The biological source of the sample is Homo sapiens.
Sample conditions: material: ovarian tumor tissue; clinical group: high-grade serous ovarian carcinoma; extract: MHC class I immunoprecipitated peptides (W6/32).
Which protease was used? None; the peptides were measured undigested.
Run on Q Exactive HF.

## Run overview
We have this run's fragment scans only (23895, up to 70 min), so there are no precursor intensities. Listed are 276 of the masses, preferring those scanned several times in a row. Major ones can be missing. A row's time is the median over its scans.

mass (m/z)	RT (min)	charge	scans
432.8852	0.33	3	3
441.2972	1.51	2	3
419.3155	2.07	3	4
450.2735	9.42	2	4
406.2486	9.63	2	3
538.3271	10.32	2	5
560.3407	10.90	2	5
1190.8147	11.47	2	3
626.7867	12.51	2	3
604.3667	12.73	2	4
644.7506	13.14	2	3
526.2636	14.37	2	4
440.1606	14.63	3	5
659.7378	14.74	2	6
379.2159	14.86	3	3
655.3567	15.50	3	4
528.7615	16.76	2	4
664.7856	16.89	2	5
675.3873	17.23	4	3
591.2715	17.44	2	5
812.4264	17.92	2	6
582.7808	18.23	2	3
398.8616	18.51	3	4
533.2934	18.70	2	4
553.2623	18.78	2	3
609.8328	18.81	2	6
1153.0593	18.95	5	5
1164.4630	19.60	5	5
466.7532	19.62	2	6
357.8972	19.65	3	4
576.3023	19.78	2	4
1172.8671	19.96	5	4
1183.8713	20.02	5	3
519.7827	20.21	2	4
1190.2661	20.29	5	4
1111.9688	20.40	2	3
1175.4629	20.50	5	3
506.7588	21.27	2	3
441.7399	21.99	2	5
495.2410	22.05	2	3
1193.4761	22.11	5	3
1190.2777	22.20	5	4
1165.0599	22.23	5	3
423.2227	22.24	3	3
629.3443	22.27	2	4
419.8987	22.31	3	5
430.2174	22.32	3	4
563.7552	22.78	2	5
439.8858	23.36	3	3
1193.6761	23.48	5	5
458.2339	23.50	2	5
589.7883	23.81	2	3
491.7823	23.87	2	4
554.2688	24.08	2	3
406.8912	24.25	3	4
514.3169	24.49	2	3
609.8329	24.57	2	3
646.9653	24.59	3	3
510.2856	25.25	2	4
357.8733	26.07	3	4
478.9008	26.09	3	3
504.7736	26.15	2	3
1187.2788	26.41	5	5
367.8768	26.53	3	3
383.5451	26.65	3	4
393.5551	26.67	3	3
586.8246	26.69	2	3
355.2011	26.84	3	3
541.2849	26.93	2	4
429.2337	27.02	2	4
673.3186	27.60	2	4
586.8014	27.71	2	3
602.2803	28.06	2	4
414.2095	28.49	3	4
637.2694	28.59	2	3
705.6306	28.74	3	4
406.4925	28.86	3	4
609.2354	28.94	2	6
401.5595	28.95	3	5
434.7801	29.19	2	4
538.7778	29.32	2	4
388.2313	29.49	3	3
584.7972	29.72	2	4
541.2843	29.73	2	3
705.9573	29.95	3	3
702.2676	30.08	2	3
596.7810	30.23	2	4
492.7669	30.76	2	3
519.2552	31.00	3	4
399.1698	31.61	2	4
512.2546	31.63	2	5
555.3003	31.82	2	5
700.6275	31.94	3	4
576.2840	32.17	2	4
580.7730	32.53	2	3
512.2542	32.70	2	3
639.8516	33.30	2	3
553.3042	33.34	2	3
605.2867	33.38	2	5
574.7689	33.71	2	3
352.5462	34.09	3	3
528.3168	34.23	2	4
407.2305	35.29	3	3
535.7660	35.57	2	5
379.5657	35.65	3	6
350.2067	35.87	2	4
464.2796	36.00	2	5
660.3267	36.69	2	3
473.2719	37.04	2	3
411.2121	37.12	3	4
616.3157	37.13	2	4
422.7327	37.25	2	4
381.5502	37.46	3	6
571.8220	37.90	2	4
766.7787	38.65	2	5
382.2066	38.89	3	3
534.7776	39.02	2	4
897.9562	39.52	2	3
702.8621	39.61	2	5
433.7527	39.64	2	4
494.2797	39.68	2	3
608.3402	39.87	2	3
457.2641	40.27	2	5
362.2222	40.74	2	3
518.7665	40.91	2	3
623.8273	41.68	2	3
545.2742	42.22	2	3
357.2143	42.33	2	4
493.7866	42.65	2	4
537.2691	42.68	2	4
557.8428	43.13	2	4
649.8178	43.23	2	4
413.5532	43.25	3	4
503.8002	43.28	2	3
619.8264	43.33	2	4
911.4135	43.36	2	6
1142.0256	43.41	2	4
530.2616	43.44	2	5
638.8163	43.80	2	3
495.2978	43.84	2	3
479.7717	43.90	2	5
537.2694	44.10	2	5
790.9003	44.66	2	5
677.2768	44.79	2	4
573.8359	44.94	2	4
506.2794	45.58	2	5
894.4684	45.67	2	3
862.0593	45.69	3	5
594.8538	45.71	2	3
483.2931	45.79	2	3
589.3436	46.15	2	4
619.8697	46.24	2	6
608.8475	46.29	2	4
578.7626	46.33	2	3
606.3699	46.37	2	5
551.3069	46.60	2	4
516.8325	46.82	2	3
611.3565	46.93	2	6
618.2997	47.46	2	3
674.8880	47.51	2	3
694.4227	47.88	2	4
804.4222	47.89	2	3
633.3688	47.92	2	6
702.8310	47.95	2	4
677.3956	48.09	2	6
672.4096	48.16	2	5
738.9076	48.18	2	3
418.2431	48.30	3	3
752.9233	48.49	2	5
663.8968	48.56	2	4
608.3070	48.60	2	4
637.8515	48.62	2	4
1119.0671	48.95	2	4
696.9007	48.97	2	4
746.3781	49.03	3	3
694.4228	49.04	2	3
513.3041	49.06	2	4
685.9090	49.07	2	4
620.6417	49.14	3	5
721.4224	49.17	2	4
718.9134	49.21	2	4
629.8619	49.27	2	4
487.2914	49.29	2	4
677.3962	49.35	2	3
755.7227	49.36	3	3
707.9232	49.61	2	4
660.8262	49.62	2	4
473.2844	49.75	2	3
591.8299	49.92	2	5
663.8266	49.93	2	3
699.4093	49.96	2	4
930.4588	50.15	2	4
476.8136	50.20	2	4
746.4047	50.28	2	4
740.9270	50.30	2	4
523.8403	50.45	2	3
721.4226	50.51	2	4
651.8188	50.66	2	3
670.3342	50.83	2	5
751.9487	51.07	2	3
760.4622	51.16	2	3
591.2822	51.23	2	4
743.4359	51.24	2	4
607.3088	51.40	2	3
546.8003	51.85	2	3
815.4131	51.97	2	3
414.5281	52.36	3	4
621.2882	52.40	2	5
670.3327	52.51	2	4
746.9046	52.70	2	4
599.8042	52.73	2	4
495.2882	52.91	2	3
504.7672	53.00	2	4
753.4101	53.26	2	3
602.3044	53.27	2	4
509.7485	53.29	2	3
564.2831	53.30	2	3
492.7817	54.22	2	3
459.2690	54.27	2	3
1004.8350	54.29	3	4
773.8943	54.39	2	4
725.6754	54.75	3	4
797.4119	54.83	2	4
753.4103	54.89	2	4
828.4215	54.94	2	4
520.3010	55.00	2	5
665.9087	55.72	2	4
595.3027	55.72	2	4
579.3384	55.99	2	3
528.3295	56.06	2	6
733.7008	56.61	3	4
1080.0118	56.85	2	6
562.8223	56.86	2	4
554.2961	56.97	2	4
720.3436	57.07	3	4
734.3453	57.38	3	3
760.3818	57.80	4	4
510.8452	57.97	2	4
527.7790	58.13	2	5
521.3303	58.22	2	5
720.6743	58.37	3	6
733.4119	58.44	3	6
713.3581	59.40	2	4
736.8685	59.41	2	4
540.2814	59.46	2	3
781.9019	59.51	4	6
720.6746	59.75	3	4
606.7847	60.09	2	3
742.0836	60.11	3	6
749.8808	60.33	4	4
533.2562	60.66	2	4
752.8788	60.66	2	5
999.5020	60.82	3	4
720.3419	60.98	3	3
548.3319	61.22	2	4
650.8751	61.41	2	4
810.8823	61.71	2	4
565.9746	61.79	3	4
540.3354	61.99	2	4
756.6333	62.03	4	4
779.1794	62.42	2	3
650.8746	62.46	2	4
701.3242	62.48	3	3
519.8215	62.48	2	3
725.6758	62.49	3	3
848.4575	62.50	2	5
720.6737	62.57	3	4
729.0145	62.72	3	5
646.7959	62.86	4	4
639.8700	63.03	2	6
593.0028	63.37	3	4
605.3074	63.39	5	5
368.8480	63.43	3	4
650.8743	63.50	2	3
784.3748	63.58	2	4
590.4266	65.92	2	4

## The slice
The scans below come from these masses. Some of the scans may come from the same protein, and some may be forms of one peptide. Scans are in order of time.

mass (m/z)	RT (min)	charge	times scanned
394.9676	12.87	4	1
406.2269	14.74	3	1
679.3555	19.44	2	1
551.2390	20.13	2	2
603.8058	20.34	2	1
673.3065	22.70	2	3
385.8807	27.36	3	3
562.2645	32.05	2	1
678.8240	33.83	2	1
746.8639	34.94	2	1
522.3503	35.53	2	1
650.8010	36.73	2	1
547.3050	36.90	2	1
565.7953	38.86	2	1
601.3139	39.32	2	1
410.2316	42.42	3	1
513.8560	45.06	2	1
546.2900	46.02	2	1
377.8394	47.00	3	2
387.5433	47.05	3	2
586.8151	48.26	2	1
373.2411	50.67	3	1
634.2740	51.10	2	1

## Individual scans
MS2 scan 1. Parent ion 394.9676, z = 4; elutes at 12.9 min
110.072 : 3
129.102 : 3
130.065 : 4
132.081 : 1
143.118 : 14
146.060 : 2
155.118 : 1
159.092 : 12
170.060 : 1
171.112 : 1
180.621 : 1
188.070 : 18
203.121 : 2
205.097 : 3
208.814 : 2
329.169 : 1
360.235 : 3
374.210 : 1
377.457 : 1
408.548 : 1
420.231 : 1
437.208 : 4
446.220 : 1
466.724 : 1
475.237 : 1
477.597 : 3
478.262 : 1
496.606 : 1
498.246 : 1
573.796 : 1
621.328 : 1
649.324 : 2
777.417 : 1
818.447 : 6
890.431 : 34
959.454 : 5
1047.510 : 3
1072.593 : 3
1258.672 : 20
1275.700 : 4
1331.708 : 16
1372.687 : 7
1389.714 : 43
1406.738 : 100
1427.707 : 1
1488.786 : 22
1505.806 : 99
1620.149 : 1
Best candidate: AVMWRRKSSDRKG (0.99)
Protein: HLA class I histocompatibility antigen, A alpha chain (HLA-A, P04439)
Labelled peaks: a2 (143.118) | y4 3+ (159.092) | b2 (171.112) | y3 2+ (180.621) | y3 (360.235) | y6 (649.324) | y7 (777.417) | y9-NH3 (1072.593) | y10-NH3 (1258.672) | y10 (1275.700) | y11-NH3 (1389.714) | y11 (1406.738) | y12-NH3 (1488.786) | y12 (1505.806)

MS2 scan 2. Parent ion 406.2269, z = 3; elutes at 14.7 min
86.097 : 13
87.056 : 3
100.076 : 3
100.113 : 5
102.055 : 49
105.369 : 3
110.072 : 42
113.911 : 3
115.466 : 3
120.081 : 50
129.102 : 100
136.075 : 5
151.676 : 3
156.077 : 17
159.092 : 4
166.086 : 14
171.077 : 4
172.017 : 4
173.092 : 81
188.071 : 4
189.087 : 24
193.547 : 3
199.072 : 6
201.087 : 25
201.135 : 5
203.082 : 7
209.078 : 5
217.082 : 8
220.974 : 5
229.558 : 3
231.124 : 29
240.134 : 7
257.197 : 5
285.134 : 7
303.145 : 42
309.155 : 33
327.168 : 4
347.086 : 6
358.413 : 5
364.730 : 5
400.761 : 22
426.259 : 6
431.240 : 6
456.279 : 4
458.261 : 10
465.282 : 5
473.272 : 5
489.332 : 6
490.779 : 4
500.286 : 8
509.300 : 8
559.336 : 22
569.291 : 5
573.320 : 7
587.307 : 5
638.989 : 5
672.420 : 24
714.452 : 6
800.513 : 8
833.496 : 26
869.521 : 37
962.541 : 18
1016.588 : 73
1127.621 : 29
Best candidate: AESEKIKKHF (0.99)
Protein: Mechanosensitive cation channel TMEM63B (TMEM63B, Q5T3F8)
Labelled peaks: imm L/I (86.097) | imm E (102.055) | imm H (110.072) | imm F (120.081) | y1 (166.086) | a2 (173.092) | internal ES-CO (189.087) | internal ES-H2O (199.072) | b2 (201.087) | internal ES (217.082) | internal KK (257.197) | y2-H2O (285.134) | y2 (303.145) | y6 2+ (400.761) | y3 (431.240) | y7-H2O 2+ (456.279) | internal SEKI (458.261) | y7 2+ (465.282) | y8-NH3 2+ (500.286) | y4 (559.336) | y9 2+ (573.320) | y5 (672.420) | y6 (800.513) | y8 (1016.588) | y9-H2O (1127.621)

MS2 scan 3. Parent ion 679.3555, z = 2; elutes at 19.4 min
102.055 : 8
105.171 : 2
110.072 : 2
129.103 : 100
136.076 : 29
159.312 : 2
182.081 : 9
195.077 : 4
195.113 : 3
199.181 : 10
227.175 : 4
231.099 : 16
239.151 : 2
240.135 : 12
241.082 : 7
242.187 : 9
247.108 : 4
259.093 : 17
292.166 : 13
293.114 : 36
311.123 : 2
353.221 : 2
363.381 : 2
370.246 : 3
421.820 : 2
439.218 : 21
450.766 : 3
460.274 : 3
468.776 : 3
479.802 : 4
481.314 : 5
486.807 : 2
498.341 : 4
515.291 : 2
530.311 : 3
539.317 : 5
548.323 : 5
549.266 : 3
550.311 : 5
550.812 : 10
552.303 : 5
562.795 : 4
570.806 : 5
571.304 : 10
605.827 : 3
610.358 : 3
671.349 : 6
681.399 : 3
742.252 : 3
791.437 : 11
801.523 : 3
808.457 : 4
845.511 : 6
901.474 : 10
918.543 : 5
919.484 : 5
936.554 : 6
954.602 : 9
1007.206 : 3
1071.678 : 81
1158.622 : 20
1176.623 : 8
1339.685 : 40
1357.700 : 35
Best candidate: EEYKQKIKEY (0.99)
Protein: Ubiquitin-conjugating enzyme E2 H (UBE2H, P62256)
Labelled peaks: a1 (102.055) | imm Y (136.076) | y1 (182.081) | a2 (231.099) | b2-H2O (241.082) | b2 (259.093) | y2-H2O (293.114) | y2 (311.123) | internal QKI (370.246) | y3 (439.218) | y7 2+ (468.776) | internal KQKI (498.341) | b8-H2O 2+ (515.291) | internal YKQK (548.323) | internal EYKQ (549.266) | y8 2+ (550.311) | y4 (552.303) | y9-H2O 2+ (605.827) | y6-NH3 (791.437) | y6 (808.457) | b7-H2O (901.474) | y7-H2O (918.543) | b7 (919.484) | y7 (936.554) | b9-H2O (1158.622) | b9 (1176.623) | p (1357.700)

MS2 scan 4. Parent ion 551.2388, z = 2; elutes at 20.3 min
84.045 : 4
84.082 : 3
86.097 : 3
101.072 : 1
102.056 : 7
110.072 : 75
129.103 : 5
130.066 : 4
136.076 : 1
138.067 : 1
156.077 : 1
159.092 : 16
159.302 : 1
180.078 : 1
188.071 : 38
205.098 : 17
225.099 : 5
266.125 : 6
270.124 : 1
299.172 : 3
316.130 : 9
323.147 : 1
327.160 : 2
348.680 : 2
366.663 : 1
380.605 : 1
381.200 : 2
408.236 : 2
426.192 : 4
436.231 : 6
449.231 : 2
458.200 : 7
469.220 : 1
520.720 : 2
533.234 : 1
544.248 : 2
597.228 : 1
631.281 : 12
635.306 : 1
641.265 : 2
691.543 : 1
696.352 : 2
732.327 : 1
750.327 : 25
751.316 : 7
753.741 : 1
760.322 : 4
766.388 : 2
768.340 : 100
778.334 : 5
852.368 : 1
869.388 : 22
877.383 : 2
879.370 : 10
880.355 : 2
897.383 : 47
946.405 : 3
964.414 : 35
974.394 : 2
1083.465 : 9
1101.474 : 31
Best candidate: HSRQGSDEW (0.99)
Protein: Protein Smaug homolog 2 (SAMD4B, Q5PRF9)
Labelled peaks: imm E-H2O (84.045) | imm Q (101.072) | imm E (102.056) | imm H (110.072) | imm W (159.092) | y1 (205.098) | b2 (225.099) | y2-H2O (316.130) | b6 2+ (327.160) | b3 (381.200) | b6-H2O (635.306) | b7-H2O (750.327) | b7-NH3 (751.316) | b7 (768.340) | a8 (869.388) | y7 (877.383) | b8-H2O (879.370) | b8-NH3 (880.355) | b8 (897.383) | y8-H2O (946.405) | y8 (964.414) | p (1101.474)

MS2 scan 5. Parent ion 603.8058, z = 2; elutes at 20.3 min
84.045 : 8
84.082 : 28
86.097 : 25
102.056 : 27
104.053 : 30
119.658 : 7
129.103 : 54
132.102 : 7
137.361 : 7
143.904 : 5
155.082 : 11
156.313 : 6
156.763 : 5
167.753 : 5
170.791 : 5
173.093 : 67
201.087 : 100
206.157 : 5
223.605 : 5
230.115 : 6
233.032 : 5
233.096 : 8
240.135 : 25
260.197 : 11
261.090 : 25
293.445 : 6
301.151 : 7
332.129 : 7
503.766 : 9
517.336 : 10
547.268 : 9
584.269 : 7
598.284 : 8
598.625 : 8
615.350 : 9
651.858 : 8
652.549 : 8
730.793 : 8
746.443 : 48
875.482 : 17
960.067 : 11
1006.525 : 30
Best candidate: AEMETQKEKI (0.99)
Protein: Structural maintenance of chromosomes protein 4 (SMC4, Q9NTJ3)
Labelled peaks: imm E-H2O (84.045) | imm K-NH3 (84.082) | imm L/I (86.097) | imm E (102.056) | imm M (104.053) | y1 (132.102) | a2 (173.093) | b2 (201.087) | internal TQ (230.115) | internal EM-CO (233.096) | y2 (260.197) | internal EM (261.090) | b3 (332.129) | y8 2+ (503.766) | y4 (517.336) | y6 (746.443) | y7 (875.482) | y8 (1006.525)

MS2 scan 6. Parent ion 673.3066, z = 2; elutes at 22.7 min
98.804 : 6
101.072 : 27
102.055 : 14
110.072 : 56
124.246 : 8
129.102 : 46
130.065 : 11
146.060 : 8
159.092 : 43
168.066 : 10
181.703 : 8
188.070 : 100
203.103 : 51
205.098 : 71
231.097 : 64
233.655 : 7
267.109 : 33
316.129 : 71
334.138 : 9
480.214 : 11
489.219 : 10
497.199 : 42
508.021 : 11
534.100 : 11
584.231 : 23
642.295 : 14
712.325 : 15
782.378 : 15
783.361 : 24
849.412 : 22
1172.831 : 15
Best candidate: TEEHSKATQEW (0.99)
Protein: Nuclear mitotic apparatus protein 1 (NUMA1, Q14980)
Labelled peaks: imm Q (101.072) | imm E (102.055) | imm H (110.072) | imm W (159.092) | a2 (203.103) | y1 (205.098) | b2 (231.097) | internal EH (267.109) | y2-H2O (316.129) | y2 (334.138) | b4 (497.199) | b5 (584.231) | b6 (712.325) | b7 (783.361) | y7 (849.412)

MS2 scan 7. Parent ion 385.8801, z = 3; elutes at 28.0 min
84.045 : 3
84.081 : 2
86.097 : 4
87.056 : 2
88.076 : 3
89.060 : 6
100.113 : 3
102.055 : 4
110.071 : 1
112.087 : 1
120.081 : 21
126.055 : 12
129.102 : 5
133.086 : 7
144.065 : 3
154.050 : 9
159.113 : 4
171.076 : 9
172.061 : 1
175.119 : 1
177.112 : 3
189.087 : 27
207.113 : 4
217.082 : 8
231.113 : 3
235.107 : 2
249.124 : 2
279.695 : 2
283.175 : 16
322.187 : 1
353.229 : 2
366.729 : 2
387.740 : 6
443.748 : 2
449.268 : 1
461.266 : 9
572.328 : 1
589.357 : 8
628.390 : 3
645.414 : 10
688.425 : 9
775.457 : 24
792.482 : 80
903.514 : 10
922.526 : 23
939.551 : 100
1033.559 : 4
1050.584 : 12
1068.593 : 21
Best candidate: SEFSVKRRF (0.99)
Protein: Sorting nexin-2 (SNX2, O60749)
Labelled peaks: imm E-H2O (84.045) | imm K-NH3 (84.081) | imm E (102.055) | imm R-NH3 (112.087) | imm F (120.081) | a2 (189.087) | internal FS-CO (207.113) | b2 (217.082) | internal FS (235.107) | y2 (322.187) | y5 2+ (353.229) | y6-H2O 2+ (387.740) | y3-NH3 (461.266) | y4-NH3 (589.357) | y5-NH3 (688.425) | y6-NH3 (775.457) | y6 (792.482) | y7-NH3 (922.526) | y7 (939.551) | y8-H2O (1050.584) | y8 (1068.593)

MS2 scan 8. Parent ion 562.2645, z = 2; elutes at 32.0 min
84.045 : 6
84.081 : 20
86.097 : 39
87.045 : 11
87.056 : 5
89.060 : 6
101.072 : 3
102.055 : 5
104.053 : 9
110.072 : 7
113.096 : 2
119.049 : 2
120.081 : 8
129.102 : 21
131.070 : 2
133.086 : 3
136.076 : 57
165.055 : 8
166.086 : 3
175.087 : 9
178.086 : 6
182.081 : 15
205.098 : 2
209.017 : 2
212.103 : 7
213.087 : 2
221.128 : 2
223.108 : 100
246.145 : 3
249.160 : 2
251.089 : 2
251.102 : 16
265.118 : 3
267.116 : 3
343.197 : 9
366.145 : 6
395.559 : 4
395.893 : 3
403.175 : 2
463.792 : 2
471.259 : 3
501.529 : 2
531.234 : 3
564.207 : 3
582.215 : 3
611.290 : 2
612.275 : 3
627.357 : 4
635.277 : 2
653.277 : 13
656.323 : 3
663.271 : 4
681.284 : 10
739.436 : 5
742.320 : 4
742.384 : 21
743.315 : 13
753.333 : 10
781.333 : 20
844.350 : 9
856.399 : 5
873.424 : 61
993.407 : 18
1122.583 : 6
Best candidate: SYMDRQPNL (0.99)
Protein: Antigen peptide transporter 2 (TAP2, Q03519)
Labelled peaks: imm Q-NH3 (84.045) | imm L/I (86.097) | imm N (87.056) | imm Q (101.072) | imm M (104.053) | imm Y (136.076) | internal PN (212.103) | a2 (223.108) | y2 (246.145) | b2 (251.102) | y3 (343.197) | internal MDR (403.175) | y4 (471.259) | internal MDRQ (531.234) | y5 (627.357) | b5 (653.277) | y6 (742.384) | a6 (753.333) | b6 (781.333) | y7-NH3 (856.399) | y7 (873.424)

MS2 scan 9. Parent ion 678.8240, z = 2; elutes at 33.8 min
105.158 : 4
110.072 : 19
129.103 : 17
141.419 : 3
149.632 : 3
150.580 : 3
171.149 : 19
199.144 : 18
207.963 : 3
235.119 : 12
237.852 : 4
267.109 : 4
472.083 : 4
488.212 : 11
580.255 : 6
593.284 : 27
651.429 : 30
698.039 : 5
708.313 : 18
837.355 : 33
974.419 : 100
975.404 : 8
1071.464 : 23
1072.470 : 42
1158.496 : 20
Best candidate: VVSPHEDMRTW (0.99)
Protein: Serine/threonine-protein kinase mTOR (MTOR, P42345)
Labelled peaks: imm H (110.072) | a2 (171.149) | b2 (199.144) | internal PH (235.119) | internal HE (267.109) | y4 (593.284) | y5 (708.313) | y6 (837.355) | y7 (974.419) | y8 (1071.464) | y9 (1158.496)

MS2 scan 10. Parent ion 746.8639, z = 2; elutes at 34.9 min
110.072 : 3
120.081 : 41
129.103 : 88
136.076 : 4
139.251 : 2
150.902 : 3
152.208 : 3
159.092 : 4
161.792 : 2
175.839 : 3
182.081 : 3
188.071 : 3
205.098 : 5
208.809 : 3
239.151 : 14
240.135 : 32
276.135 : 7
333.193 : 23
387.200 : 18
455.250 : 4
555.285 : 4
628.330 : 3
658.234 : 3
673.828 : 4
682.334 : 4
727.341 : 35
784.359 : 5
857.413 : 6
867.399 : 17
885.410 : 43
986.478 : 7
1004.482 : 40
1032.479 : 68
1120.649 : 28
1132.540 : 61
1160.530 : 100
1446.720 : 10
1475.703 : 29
Best candidate: ETRPAGDGTFQKW (0.99)
Protein: HLA class I histocompatibility antigen, A alpha chain (HLA-A, P04439) (or a close relative)
Labelled peaks: imm F (120.081) | imm W (159.092) | y1 (205.098) | internal FQ (276.135) | y2 (333.193) | b3 (387.200) | b5 (555.285) | y12-NH3 2+ (673.828) | y12 2+ (682.334) | b7 (727.341) | b8 (784.359) | a9 (857.413) | b9-H2O (867.399) | b9 (885.410) | a10 (1004.482) | b10 (1032.479) | a11 (1132.540) | b11 (1160.530)

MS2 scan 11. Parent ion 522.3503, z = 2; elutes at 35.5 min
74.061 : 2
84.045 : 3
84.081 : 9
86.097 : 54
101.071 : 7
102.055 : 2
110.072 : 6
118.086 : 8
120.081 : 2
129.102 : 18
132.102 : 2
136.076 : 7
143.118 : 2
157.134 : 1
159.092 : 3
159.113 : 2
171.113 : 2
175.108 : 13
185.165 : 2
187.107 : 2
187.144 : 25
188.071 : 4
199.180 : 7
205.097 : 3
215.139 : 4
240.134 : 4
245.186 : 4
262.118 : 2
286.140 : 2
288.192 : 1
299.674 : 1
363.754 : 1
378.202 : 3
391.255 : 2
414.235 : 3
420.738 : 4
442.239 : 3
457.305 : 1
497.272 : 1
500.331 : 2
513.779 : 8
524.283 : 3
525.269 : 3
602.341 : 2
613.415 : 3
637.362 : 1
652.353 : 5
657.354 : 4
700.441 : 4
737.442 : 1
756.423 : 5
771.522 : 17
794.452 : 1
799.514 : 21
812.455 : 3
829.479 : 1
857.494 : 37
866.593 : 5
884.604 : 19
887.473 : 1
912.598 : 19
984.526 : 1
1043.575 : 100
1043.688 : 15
Best candidate: RSKKLSVLI (0.98)
Protein: Structural maintenance of chromosomes protein 4 (SMC4, Q9NTJ3)
Labelled peaks: imm K-NH3 (84.081) | imm L/I (86.097) | y1 (132.102) | y2 (245.186) | b7-H2O 2+ (391.255) | b4 (500.331) | b5 (613.415) | b6 (700.441) | a7 (771.522) | b7 (799.514) | a8 (884.604) | b8 (912.598) | p (1043.688)

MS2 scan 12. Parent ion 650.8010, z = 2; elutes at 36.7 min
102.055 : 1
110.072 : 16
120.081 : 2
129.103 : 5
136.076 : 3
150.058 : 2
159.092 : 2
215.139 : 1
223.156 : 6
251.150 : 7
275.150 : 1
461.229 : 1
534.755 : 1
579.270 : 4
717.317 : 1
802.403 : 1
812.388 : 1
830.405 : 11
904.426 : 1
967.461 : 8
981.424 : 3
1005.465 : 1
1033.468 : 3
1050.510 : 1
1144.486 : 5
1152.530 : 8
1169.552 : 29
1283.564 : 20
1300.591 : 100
Best candidate: RYMQWRETM (0.90)
Protein: Inositol-trisphosphate 3-kinase C (ITPKC, Q96DU7)
Labelled peaks: imm E (102.055) | imm Y (136.076) | y1 (150.058) | imm W (159.092) | b6 2+ (461.229) | b4 (579.270) | b6-NH3 (904.426) | y7 (981.424) | b7-NH3 (1033.468) | y8 (1144.486) | p (1300.591)

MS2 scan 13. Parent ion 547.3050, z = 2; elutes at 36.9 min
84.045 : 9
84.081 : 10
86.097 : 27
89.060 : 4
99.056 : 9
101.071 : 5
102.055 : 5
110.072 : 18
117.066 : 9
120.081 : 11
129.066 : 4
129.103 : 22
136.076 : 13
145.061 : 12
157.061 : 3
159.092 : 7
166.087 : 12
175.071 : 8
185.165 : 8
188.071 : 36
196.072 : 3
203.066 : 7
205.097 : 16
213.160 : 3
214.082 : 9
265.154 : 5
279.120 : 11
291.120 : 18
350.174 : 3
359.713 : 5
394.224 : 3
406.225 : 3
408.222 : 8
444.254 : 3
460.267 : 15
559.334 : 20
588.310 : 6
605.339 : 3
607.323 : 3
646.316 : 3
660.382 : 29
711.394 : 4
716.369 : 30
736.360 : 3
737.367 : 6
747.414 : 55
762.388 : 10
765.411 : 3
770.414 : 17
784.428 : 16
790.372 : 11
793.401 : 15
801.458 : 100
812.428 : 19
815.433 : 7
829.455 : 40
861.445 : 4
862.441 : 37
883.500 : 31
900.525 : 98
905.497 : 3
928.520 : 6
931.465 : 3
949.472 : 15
Best candidate: SSRKEQLVF (0.99)
Protein: Vacuolar protein sorting-associated protein 52 homolog (VPS52, Q8N1B4)
Labelled peaks: imm E-H2O (84.045) | imm K-NH3 (84.081) | imm L/I (86.097) | imm Q (101.071) | imm E (102.055) | imm F (120.081) | b2-H2O (157.061) | y1 (166.087) | b2 (175.071) | y2 (265.154) | b6-NH3 2+ (350.174) | b7-H2O 2+ (406.225) | y7 2+ (460.267) | b5 (588.310) | b6 (716.369) | a7 (801.458) | b7-NH3 (812.428) | b7 (829.455) | a8 (900.525) | b8 (928.520)
Probably mixed in: GSSDSTVRVW (2+), giving b2 (145.061) | y1 (205.097) | y4 (559.334) | y5 (660.382) | y6 (747.414) | b8 (790.372) | y7 (862.441) | y8 (949.472)

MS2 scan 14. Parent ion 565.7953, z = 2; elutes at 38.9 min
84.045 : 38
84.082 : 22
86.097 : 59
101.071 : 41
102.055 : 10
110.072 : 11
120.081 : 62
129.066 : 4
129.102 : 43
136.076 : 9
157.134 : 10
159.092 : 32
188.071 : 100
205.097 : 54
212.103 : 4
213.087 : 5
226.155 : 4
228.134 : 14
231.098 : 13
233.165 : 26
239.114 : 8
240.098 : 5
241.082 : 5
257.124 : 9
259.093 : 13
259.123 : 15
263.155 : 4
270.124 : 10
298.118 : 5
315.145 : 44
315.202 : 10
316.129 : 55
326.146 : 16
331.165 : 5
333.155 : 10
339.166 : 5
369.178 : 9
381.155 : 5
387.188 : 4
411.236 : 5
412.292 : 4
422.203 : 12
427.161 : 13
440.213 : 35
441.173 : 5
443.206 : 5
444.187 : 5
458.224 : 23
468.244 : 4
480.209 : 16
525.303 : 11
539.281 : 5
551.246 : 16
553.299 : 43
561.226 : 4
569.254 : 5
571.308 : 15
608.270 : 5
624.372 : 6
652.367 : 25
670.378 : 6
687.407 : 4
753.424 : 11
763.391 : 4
Best candidate: EEKAIVQQW (0.99)
Protein: Eukaryotic translation elongation factor 1 epsilon-1 (EEF1E1, O43324)
Labelled peaks: imm E-H2O (84.045) | imm K-NH3 (84.082) | imm L/I (86.097) | imm Q (101.071) | a1 (102.055) | imm W (159.092) | y1 (205.097) | a2 (231.098) | b2-H2O (241.082) | b2 (259.093) | y2-H2O (315.145) | y2-NH3 (316.129) | y2 (333.155) | b3-H2O (369.178) | b3 (387.188) | internal KAIV (412.292) | b4-H2O (440.213) | y3-H2O (443.206) | y3-NH3 (444.187) | b4 (458.224) | b5-H2O (553.299) | b5 (571.308) | b6-H2O (652.367) | b6 (670.378)

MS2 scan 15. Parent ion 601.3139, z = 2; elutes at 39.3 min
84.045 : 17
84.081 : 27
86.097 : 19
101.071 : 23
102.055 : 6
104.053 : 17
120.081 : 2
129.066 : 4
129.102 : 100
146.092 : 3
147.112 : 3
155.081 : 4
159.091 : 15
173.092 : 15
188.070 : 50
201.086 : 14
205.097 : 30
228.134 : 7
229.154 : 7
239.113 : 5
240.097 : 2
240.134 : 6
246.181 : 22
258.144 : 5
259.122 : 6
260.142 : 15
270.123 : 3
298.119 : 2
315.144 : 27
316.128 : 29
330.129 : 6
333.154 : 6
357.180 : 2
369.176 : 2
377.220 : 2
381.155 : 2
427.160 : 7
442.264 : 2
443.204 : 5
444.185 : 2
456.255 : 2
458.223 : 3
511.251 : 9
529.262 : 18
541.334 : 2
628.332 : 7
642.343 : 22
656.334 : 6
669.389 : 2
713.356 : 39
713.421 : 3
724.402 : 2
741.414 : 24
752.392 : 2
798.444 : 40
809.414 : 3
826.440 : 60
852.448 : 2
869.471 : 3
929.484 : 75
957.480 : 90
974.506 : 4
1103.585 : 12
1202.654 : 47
Compared with scan 14, this peptide measures about 71.04 Da heavier. The peaks in common include that scan's y1 and y2. Moved by the same mass: scan 14's b2 to 330.129 (b3 here), b3 to 458.223 (b4 here), b4 to 529.262 (b5 here), b5 to 642.343 (b6 here), b6 to 741.414 (b7 here).
Best candidate: AEEKAIVQQW (0.99)
Protein: Eukaryotic translation elongation factor 1 epsilon-1 (EEF1E1, O43324)
Labelled peaks: imm E-H2O (84.045) | imm K-NH3 (84.081) | imm L/I (86.097) | imm Q (101.071) | imm E (102.055) | imm W (159.091) | a2 (173.092) | b2 (201.086) | y1 (205.097) | y2-H2O (315.144) | y2-NH3 (316.128) | b3 (330.129) | y2 (333.154) | internal EKAI (442.264) | y3-H2O (443.204) | y3-NH3 (444.185) | b4 (458.223) | b5-H2O (511.251) | b5 (529.262) | b6 (642.343) | y5-NH3 (656.334) | a7 (713.421) | b7 (741.414) | b8-NH3 (852.448) | b8 (869.471)

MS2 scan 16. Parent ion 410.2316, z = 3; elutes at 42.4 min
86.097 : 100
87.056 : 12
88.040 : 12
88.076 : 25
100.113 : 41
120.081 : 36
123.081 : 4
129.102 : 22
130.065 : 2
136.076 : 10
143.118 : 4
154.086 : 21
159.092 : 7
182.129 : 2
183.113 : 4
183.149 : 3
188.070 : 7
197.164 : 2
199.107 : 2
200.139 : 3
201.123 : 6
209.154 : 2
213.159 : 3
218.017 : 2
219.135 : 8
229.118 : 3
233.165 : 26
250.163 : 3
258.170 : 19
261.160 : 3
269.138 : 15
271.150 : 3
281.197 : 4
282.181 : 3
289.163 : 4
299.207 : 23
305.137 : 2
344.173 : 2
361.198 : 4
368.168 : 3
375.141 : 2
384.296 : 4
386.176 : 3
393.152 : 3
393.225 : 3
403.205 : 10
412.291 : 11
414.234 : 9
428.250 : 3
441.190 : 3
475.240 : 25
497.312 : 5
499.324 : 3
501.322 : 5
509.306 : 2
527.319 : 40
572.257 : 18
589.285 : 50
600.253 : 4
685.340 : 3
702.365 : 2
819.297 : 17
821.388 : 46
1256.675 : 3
Best candidate: KAVIDLNNRW (0.99)
Protein: Splicing factor U2AF 35 kDa subunit (U2AF1, Q01081)
Labelled peaks: imm L/I (86.097) | imm N (87.056) | imm D (88.040) | imm W (159.092) | b2-H2O (182.129) | b2-NH3 (183.113) | b2 (200.139) | internal ID-CO (201.123) | internal VI (213.159) | internal ID (229.118) | internal NR (271.150) | b3-H2O (281.197) | b3-NH3 (282.181) | b3 (299.207) | y2-NH3 (344.173) | y2 (361.198) | a4 (384.296) | b4 (412.291) | y3 (475.240) | a5 (499.324) | b5-H2O (509.306) | b5 (527.319) | y4-NH3 (572.257) | y4 (589.285) | y5-NH3 (685.340) | y5 (702.365)

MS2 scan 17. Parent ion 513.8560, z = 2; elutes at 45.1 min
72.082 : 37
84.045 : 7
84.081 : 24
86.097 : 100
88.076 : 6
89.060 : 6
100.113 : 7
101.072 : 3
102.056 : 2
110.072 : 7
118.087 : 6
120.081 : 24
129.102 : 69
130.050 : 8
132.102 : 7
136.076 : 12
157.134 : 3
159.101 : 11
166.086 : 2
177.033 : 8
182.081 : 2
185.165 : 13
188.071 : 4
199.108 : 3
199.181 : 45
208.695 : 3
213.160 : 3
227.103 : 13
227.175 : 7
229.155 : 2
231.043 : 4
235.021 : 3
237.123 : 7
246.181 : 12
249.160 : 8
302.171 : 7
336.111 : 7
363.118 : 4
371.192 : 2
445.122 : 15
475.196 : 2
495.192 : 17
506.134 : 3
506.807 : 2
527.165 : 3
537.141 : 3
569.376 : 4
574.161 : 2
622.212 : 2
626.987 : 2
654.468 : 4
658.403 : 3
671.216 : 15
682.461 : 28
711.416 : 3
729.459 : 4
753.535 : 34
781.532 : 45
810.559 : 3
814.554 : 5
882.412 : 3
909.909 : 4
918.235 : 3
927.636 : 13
Best candidate: VLLRSLVKV (0.99)
Protein: Antigen peptide transporter 2 (TAP2, Q03519)
Labelled peaks: imm V (72.082) | imm K-NH3 (84.081) | imm L/I (86.097) | y1 (118.087) | a2 (185.165) | b2 (213.160) | y2-NH3 (229.155) | y2 (246.181) | b5 (569.376) | a6 (654.468) | b6 (682.461) | a7 (753.535) | b7 (781.532) | y7 (814.554) | y8 (927.636)

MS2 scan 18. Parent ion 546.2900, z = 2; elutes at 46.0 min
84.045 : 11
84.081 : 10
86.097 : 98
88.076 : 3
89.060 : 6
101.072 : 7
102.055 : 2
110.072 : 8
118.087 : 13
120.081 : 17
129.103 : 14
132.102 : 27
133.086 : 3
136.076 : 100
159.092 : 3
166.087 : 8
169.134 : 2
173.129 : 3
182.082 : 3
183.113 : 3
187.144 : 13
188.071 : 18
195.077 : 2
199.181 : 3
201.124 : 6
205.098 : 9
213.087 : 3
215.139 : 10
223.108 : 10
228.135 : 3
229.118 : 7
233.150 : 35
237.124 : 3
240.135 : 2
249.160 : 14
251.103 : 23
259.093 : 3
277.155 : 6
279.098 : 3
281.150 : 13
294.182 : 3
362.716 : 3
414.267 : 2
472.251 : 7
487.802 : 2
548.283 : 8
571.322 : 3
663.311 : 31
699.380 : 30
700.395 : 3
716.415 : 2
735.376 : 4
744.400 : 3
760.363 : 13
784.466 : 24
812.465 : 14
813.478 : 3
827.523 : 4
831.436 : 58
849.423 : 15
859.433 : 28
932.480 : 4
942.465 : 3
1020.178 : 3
Best candidate: DYLRDPVTI (0.99)
Protein: Tripartite motif-containing protein 26 (TRIM26, Q12899)
Labelled peaks: imm L/I (86.097) | y1 (132.102) | imm Y (136.076) | internal VT-CO (173.129) | internal VT-H2O (183.113) | internal VT (201.124) | internal DP (213.087) | y2-H2O (215.139) | y2 (233.150) | internal YL-CO (249.160) | a2 (251.103) | internal YL (277.155) | b2 (279.098) | b4 (548.283) | b5 (663.311) | y6 (700.395) | b6 (760.363) | y7 (813.478) | a7 (831.436) | b7 (859.433) | b8-H2O (942.465)

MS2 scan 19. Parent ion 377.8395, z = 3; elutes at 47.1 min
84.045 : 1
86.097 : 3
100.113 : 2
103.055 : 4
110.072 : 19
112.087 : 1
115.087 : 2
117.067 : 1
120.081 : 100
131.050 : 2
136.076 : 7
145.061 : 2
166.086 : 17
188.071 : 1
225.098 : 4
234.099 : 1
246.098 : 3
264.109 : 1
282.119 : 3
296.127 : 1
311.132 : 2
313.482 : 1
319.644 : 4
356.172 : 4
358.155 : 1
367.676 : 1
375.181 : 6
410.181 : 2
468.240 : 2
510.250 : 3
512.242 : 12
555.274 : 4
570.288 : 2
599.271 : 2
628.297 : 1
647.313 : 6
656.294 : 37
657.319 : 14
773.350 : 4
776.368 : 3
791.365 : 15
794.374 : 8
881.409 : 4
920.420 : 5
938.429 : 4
Best candidate: GSHSMRYFF (0.99)
Protein: HLA class I histocompatibility antigen, A alpha chain (HLA-A, P04439)
Labelled peaks: imm H (110.072) | imm R-NH3 (112.087) | a2 (117.067) | imm F (120.081) | imm Y (136.076) | b2 (145.061) | y1 (166.086) | internal SH (225.098) | b3-H2O (264.109) | b3 (282.119) | b6-H2O 2+ (319.644) | internal SMR (375.181) | b7 2+ (410.181) | internal HSMR (512.242) | a6 (628.297) | b6 (656.294)

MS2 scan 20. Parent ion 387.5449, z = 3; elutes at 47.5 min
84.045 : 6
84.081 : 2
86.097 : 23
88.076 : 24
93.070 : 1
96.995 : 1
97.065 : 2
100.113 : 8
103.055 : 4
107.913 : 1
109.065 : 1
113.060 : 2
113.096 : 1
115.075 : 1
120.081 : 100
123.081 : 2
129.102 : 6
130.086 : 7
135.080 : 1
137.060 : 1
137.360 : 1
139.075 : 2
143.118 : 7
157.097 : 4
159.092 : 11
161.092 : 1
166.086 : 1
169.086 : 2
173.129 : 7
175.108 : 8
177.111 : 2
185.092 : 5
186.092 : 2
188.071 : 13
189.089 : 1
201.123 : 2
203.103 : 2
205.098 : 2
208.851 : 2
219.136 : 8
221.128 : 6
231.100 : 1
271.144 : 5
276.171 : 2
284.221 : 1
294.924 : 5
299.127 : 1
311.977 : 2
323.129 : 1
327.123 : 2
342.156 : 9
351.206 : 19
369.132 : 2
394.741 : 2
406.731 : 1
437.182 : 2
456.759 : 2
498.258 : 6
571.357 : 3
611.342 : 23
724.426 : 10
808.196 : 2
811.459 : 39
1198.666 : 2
Best candidate: FTTSILRHW (0.99)
Protein: Integrator complex subunit 3 (INTS3, Q68E01)
Labelled peaks: imm L/I (86.097) | imm F (120.081) | imm W (159.092) | internal TS-CO (161.092) | internal SI-CO (173.129) | internal TT-CO (175.108) | internal TT-H2O (185.092) | internal TS (189.089) | internal SI (201.123) | internal TT (203.103) | y1 (205.098) | a2 (221.128) | y2 (342.156) | y7 2+ (456.759) | y3 (498.258) | y4 (611.342) | y5 (724.426) | y6 (811.459)

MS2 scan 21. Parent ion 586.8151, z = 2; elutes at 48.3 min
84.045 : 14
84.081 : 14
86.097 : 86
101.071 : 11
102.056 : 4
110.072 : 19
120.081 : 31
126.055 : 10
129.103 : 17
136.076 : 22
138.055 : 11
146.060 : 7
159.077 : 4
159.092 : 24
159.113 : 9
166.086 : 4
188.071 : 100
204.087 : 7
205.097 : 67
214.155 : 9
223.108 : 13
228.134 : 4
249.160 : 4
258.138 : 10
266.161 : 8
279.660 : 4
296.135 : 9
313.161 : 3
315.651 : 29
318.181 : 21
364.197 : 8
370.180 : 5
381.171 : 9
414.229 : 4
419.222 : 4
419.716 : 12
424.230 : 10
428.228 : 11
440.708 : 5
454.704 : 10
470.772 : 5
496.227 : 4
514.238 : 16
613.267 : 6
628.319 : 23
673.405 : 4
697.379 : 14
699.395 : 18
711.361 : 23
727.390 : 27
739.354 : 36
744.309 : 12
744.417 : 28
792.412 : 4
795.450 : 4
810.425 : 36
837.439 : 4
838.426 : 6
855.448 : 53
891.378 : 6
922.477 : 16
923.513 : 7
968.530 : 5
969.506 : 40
Best candidate: GTHKGFVQIW (0.99)
Protein: Fizzy-related protein homolog (FZR1, Q9UM11)
Labelled peaks: imm Q-NH3 (84.045) | imm K-NH3 (84.081) | imm L/I (86.097) | imm Q (101.071) | imm H (110.072) | imm F (120.081) | b2 (159.077) | imm W (159.092) | y1 (205.097) | internal VQ (228.134) | internal HK (266.161) | b3 (296.135) | y2 (318.181) | b7 2+ (364.197) | b8-H2O 2+ (419.222) | b8-NH3 2+ (419.716) | b4 (424.230) | b8 2+ (428.228) | b6 (628.319) | a7 (699.395) | b7 (727.390) | b8-H2O (837.439) | b8-NH3 (838.426) | b8 (855.448) | b9 (968.530)

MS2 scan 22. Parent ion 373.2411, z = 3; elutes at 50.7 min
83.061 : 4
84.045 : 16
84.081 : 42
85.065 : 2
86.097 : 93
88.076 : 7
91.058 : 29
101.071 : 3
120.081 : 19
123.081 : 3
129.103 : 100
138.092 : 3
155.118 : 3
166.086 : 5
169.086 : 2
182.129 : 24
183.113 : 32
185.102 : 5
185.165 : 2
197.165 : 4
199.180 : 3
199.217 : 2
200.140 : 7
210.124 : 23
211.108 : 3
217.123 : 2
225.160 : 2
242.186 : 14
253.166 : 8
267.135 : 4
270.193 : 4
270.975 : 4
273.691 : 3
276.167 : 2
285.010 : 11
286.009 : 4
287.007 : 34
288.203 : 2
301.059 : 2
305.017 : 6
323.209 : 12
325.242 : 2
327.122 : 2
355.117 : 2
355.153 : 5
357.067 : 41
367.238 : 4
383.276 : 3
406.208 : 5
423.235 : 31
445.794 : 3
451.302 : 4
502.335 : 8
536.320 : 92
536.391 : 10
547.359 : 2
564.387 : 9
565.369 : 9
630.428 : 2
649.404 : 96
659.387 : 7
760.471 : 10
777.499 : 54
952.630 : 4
Best candidate: QVLKLLRTF (0.99)
Protein: Protein Smaug homolog 2 (SAMD4B, Q5PRF9)
Labelled peaks: imm Q-NH3 (84.045) | imm K-NH3 (84.081) | imm L/I (86.097) | a1 (101.071) | imm F (120.081) | y1 (166.086) | a2 (200.140) | b2-H2O (210.124) | b2-NH3 (211.108) | internal LK (242.186) | y2 (267.135) | internal LR (270.193) | b3-H2O (323.209) | p-H2O 3+ (367.238) | internal LLR (383.276) | y3-NH3 (406.208) | y3 (423.235) | y7 2+ (445.794) | b4-H2O (451.302) | y4 (536.320) | b5-H2O (564.387) | b5-NH3 (565.369) | y5 (649.404) | y6-NH3 (760.471) | y6 (777.499) | b8 (952.630)

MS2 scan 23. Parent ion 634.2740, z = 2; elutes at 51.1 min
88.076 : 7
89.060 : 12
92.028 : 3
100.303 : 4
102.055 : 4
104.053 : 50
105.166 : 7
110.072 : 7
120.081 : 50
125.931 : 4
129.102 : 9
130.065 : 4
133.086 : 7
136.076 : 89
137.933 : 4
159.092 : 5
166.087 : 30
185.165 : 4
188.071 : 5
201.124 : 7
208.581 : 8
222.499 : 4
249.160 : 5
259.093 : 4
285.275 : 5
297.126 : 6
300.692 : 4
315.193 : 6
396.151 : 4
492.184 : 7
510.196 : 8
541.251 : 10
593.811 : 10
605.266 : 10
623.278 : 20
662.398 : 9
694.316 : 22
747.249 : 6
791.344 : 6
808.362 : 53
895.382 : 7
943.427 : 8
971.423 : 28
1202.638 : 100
Best candidate: EEHNLANYMF (0.99)
Protein: Ryanodine receptor 1 (RYR1, P21817)
Labelled peaks: a1 (102.055) | imm M (104.053) | imm H (110.072) | imm F (120.081) | imm Y (136.076) | y1 (166.087) | b2 (259.093) | y2 (297.126) | b3 (396.151) | b4-H2O (492.184) | b4 (510.196) | b5-H2O (605.266) | b5 (623.278) | b6 (694.316) | b7 (808.362) | a8 (943.427) | b8 (971.423)

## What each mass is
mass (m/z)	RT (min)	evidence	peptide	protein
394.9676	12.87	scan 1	AVMWRRKSSDRKG	HLA-A
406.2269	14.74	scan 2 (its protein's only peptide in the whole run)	AESEKIKKHF	TMEM63B (rests on one peptide)
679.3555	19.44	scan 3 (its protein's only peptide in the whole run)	EEYKQKIKEY	UBE2H (rests on one peptide)
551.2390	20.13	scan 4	HSRQGSDEW	SAMD4B
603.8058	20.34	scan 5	AEMETQKEKI	SMC4
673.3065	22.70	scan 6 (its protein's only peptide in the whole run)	TEEHSKATQEW	NUMA1 (rests on one peptide)
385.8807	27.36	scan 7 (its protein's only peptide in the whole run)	SEFSVKRRF	SNX2 (rests on one peptide)
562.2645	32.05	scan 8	SYMDRQPNL	TAP2
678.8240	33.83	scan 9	VVSPHEDMRTW	MTOR
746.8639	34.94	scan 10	ETRPAGDGTFQKW	HLA-A (or a close relative)
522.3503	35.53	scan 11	RSKKLSVLI	SMC4
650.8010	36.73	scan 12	RYMQWRETM	ITPKC
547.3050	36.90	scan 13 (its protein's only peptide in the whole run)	SSRKEQLVF	VPS52 (rests on one peptide)
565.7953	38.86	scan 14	EEKAIVQQW	EEF1E1
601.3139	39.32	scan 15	AEEKAIVQQW	EEF1E1
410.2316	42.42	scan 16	KAVIDLNNRW	U2AF1
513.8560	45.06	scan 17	VLLRSLVKV	TAP2
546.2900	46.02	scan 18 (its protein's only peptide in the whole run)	DYLRDPVTI	TRIM26 (rests on one peptide)
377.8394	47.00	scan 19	GSHSMRYFF	HLA-A
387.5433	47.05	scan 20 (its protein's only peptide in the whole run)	FTTSILRHW	INTS3 (rests on one peptide)
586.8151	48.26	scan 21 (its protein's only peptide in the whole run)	GTHKGFVQIW	FZR1 (rests on one peptide)
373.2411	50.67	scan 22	QVLKLLRTF	SAMD4B
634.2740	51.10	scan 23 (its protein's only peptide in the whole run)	EEHNLANYMF	RYR1 (rests on one peptide)

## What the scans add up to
- Scans 1, 10 and 19: 3 peptides of HLA class I histocompatibility antigen, A alpha chain (HLA-A, P04439). These scans cover residues 25-33, 256-268 and 329-341 of its 365 residues. 1 of the peptides could also come from a close relative.
- Scans 4 and 22: 2 peptides of Protein Smaug homolog 2 (SAMD4B, Q5PRF9). These scans cover residues 167-175 and 526-534 of its 694 residues.
- Scans 5 and 11: 2 peptides of Structural maintenance of chromosomes protein 4 (SMC4, Q9NTJ3). These scans cover residues 138-146 and 335-344 of its 1288 residues.
- Scans 8 and 17: 2 peptides of Antigen peptide transporter 2 (TAP2, Q03519). These scans cover residues 270-278 and 445-453 of its 686 residues.
- Scans 14 and 15: 2 peptides of Eukaryotic translation elongation factor 1 epsilon-1 (EEF1E1, O43324). These scans cover residues 65-74 of its 174 residues.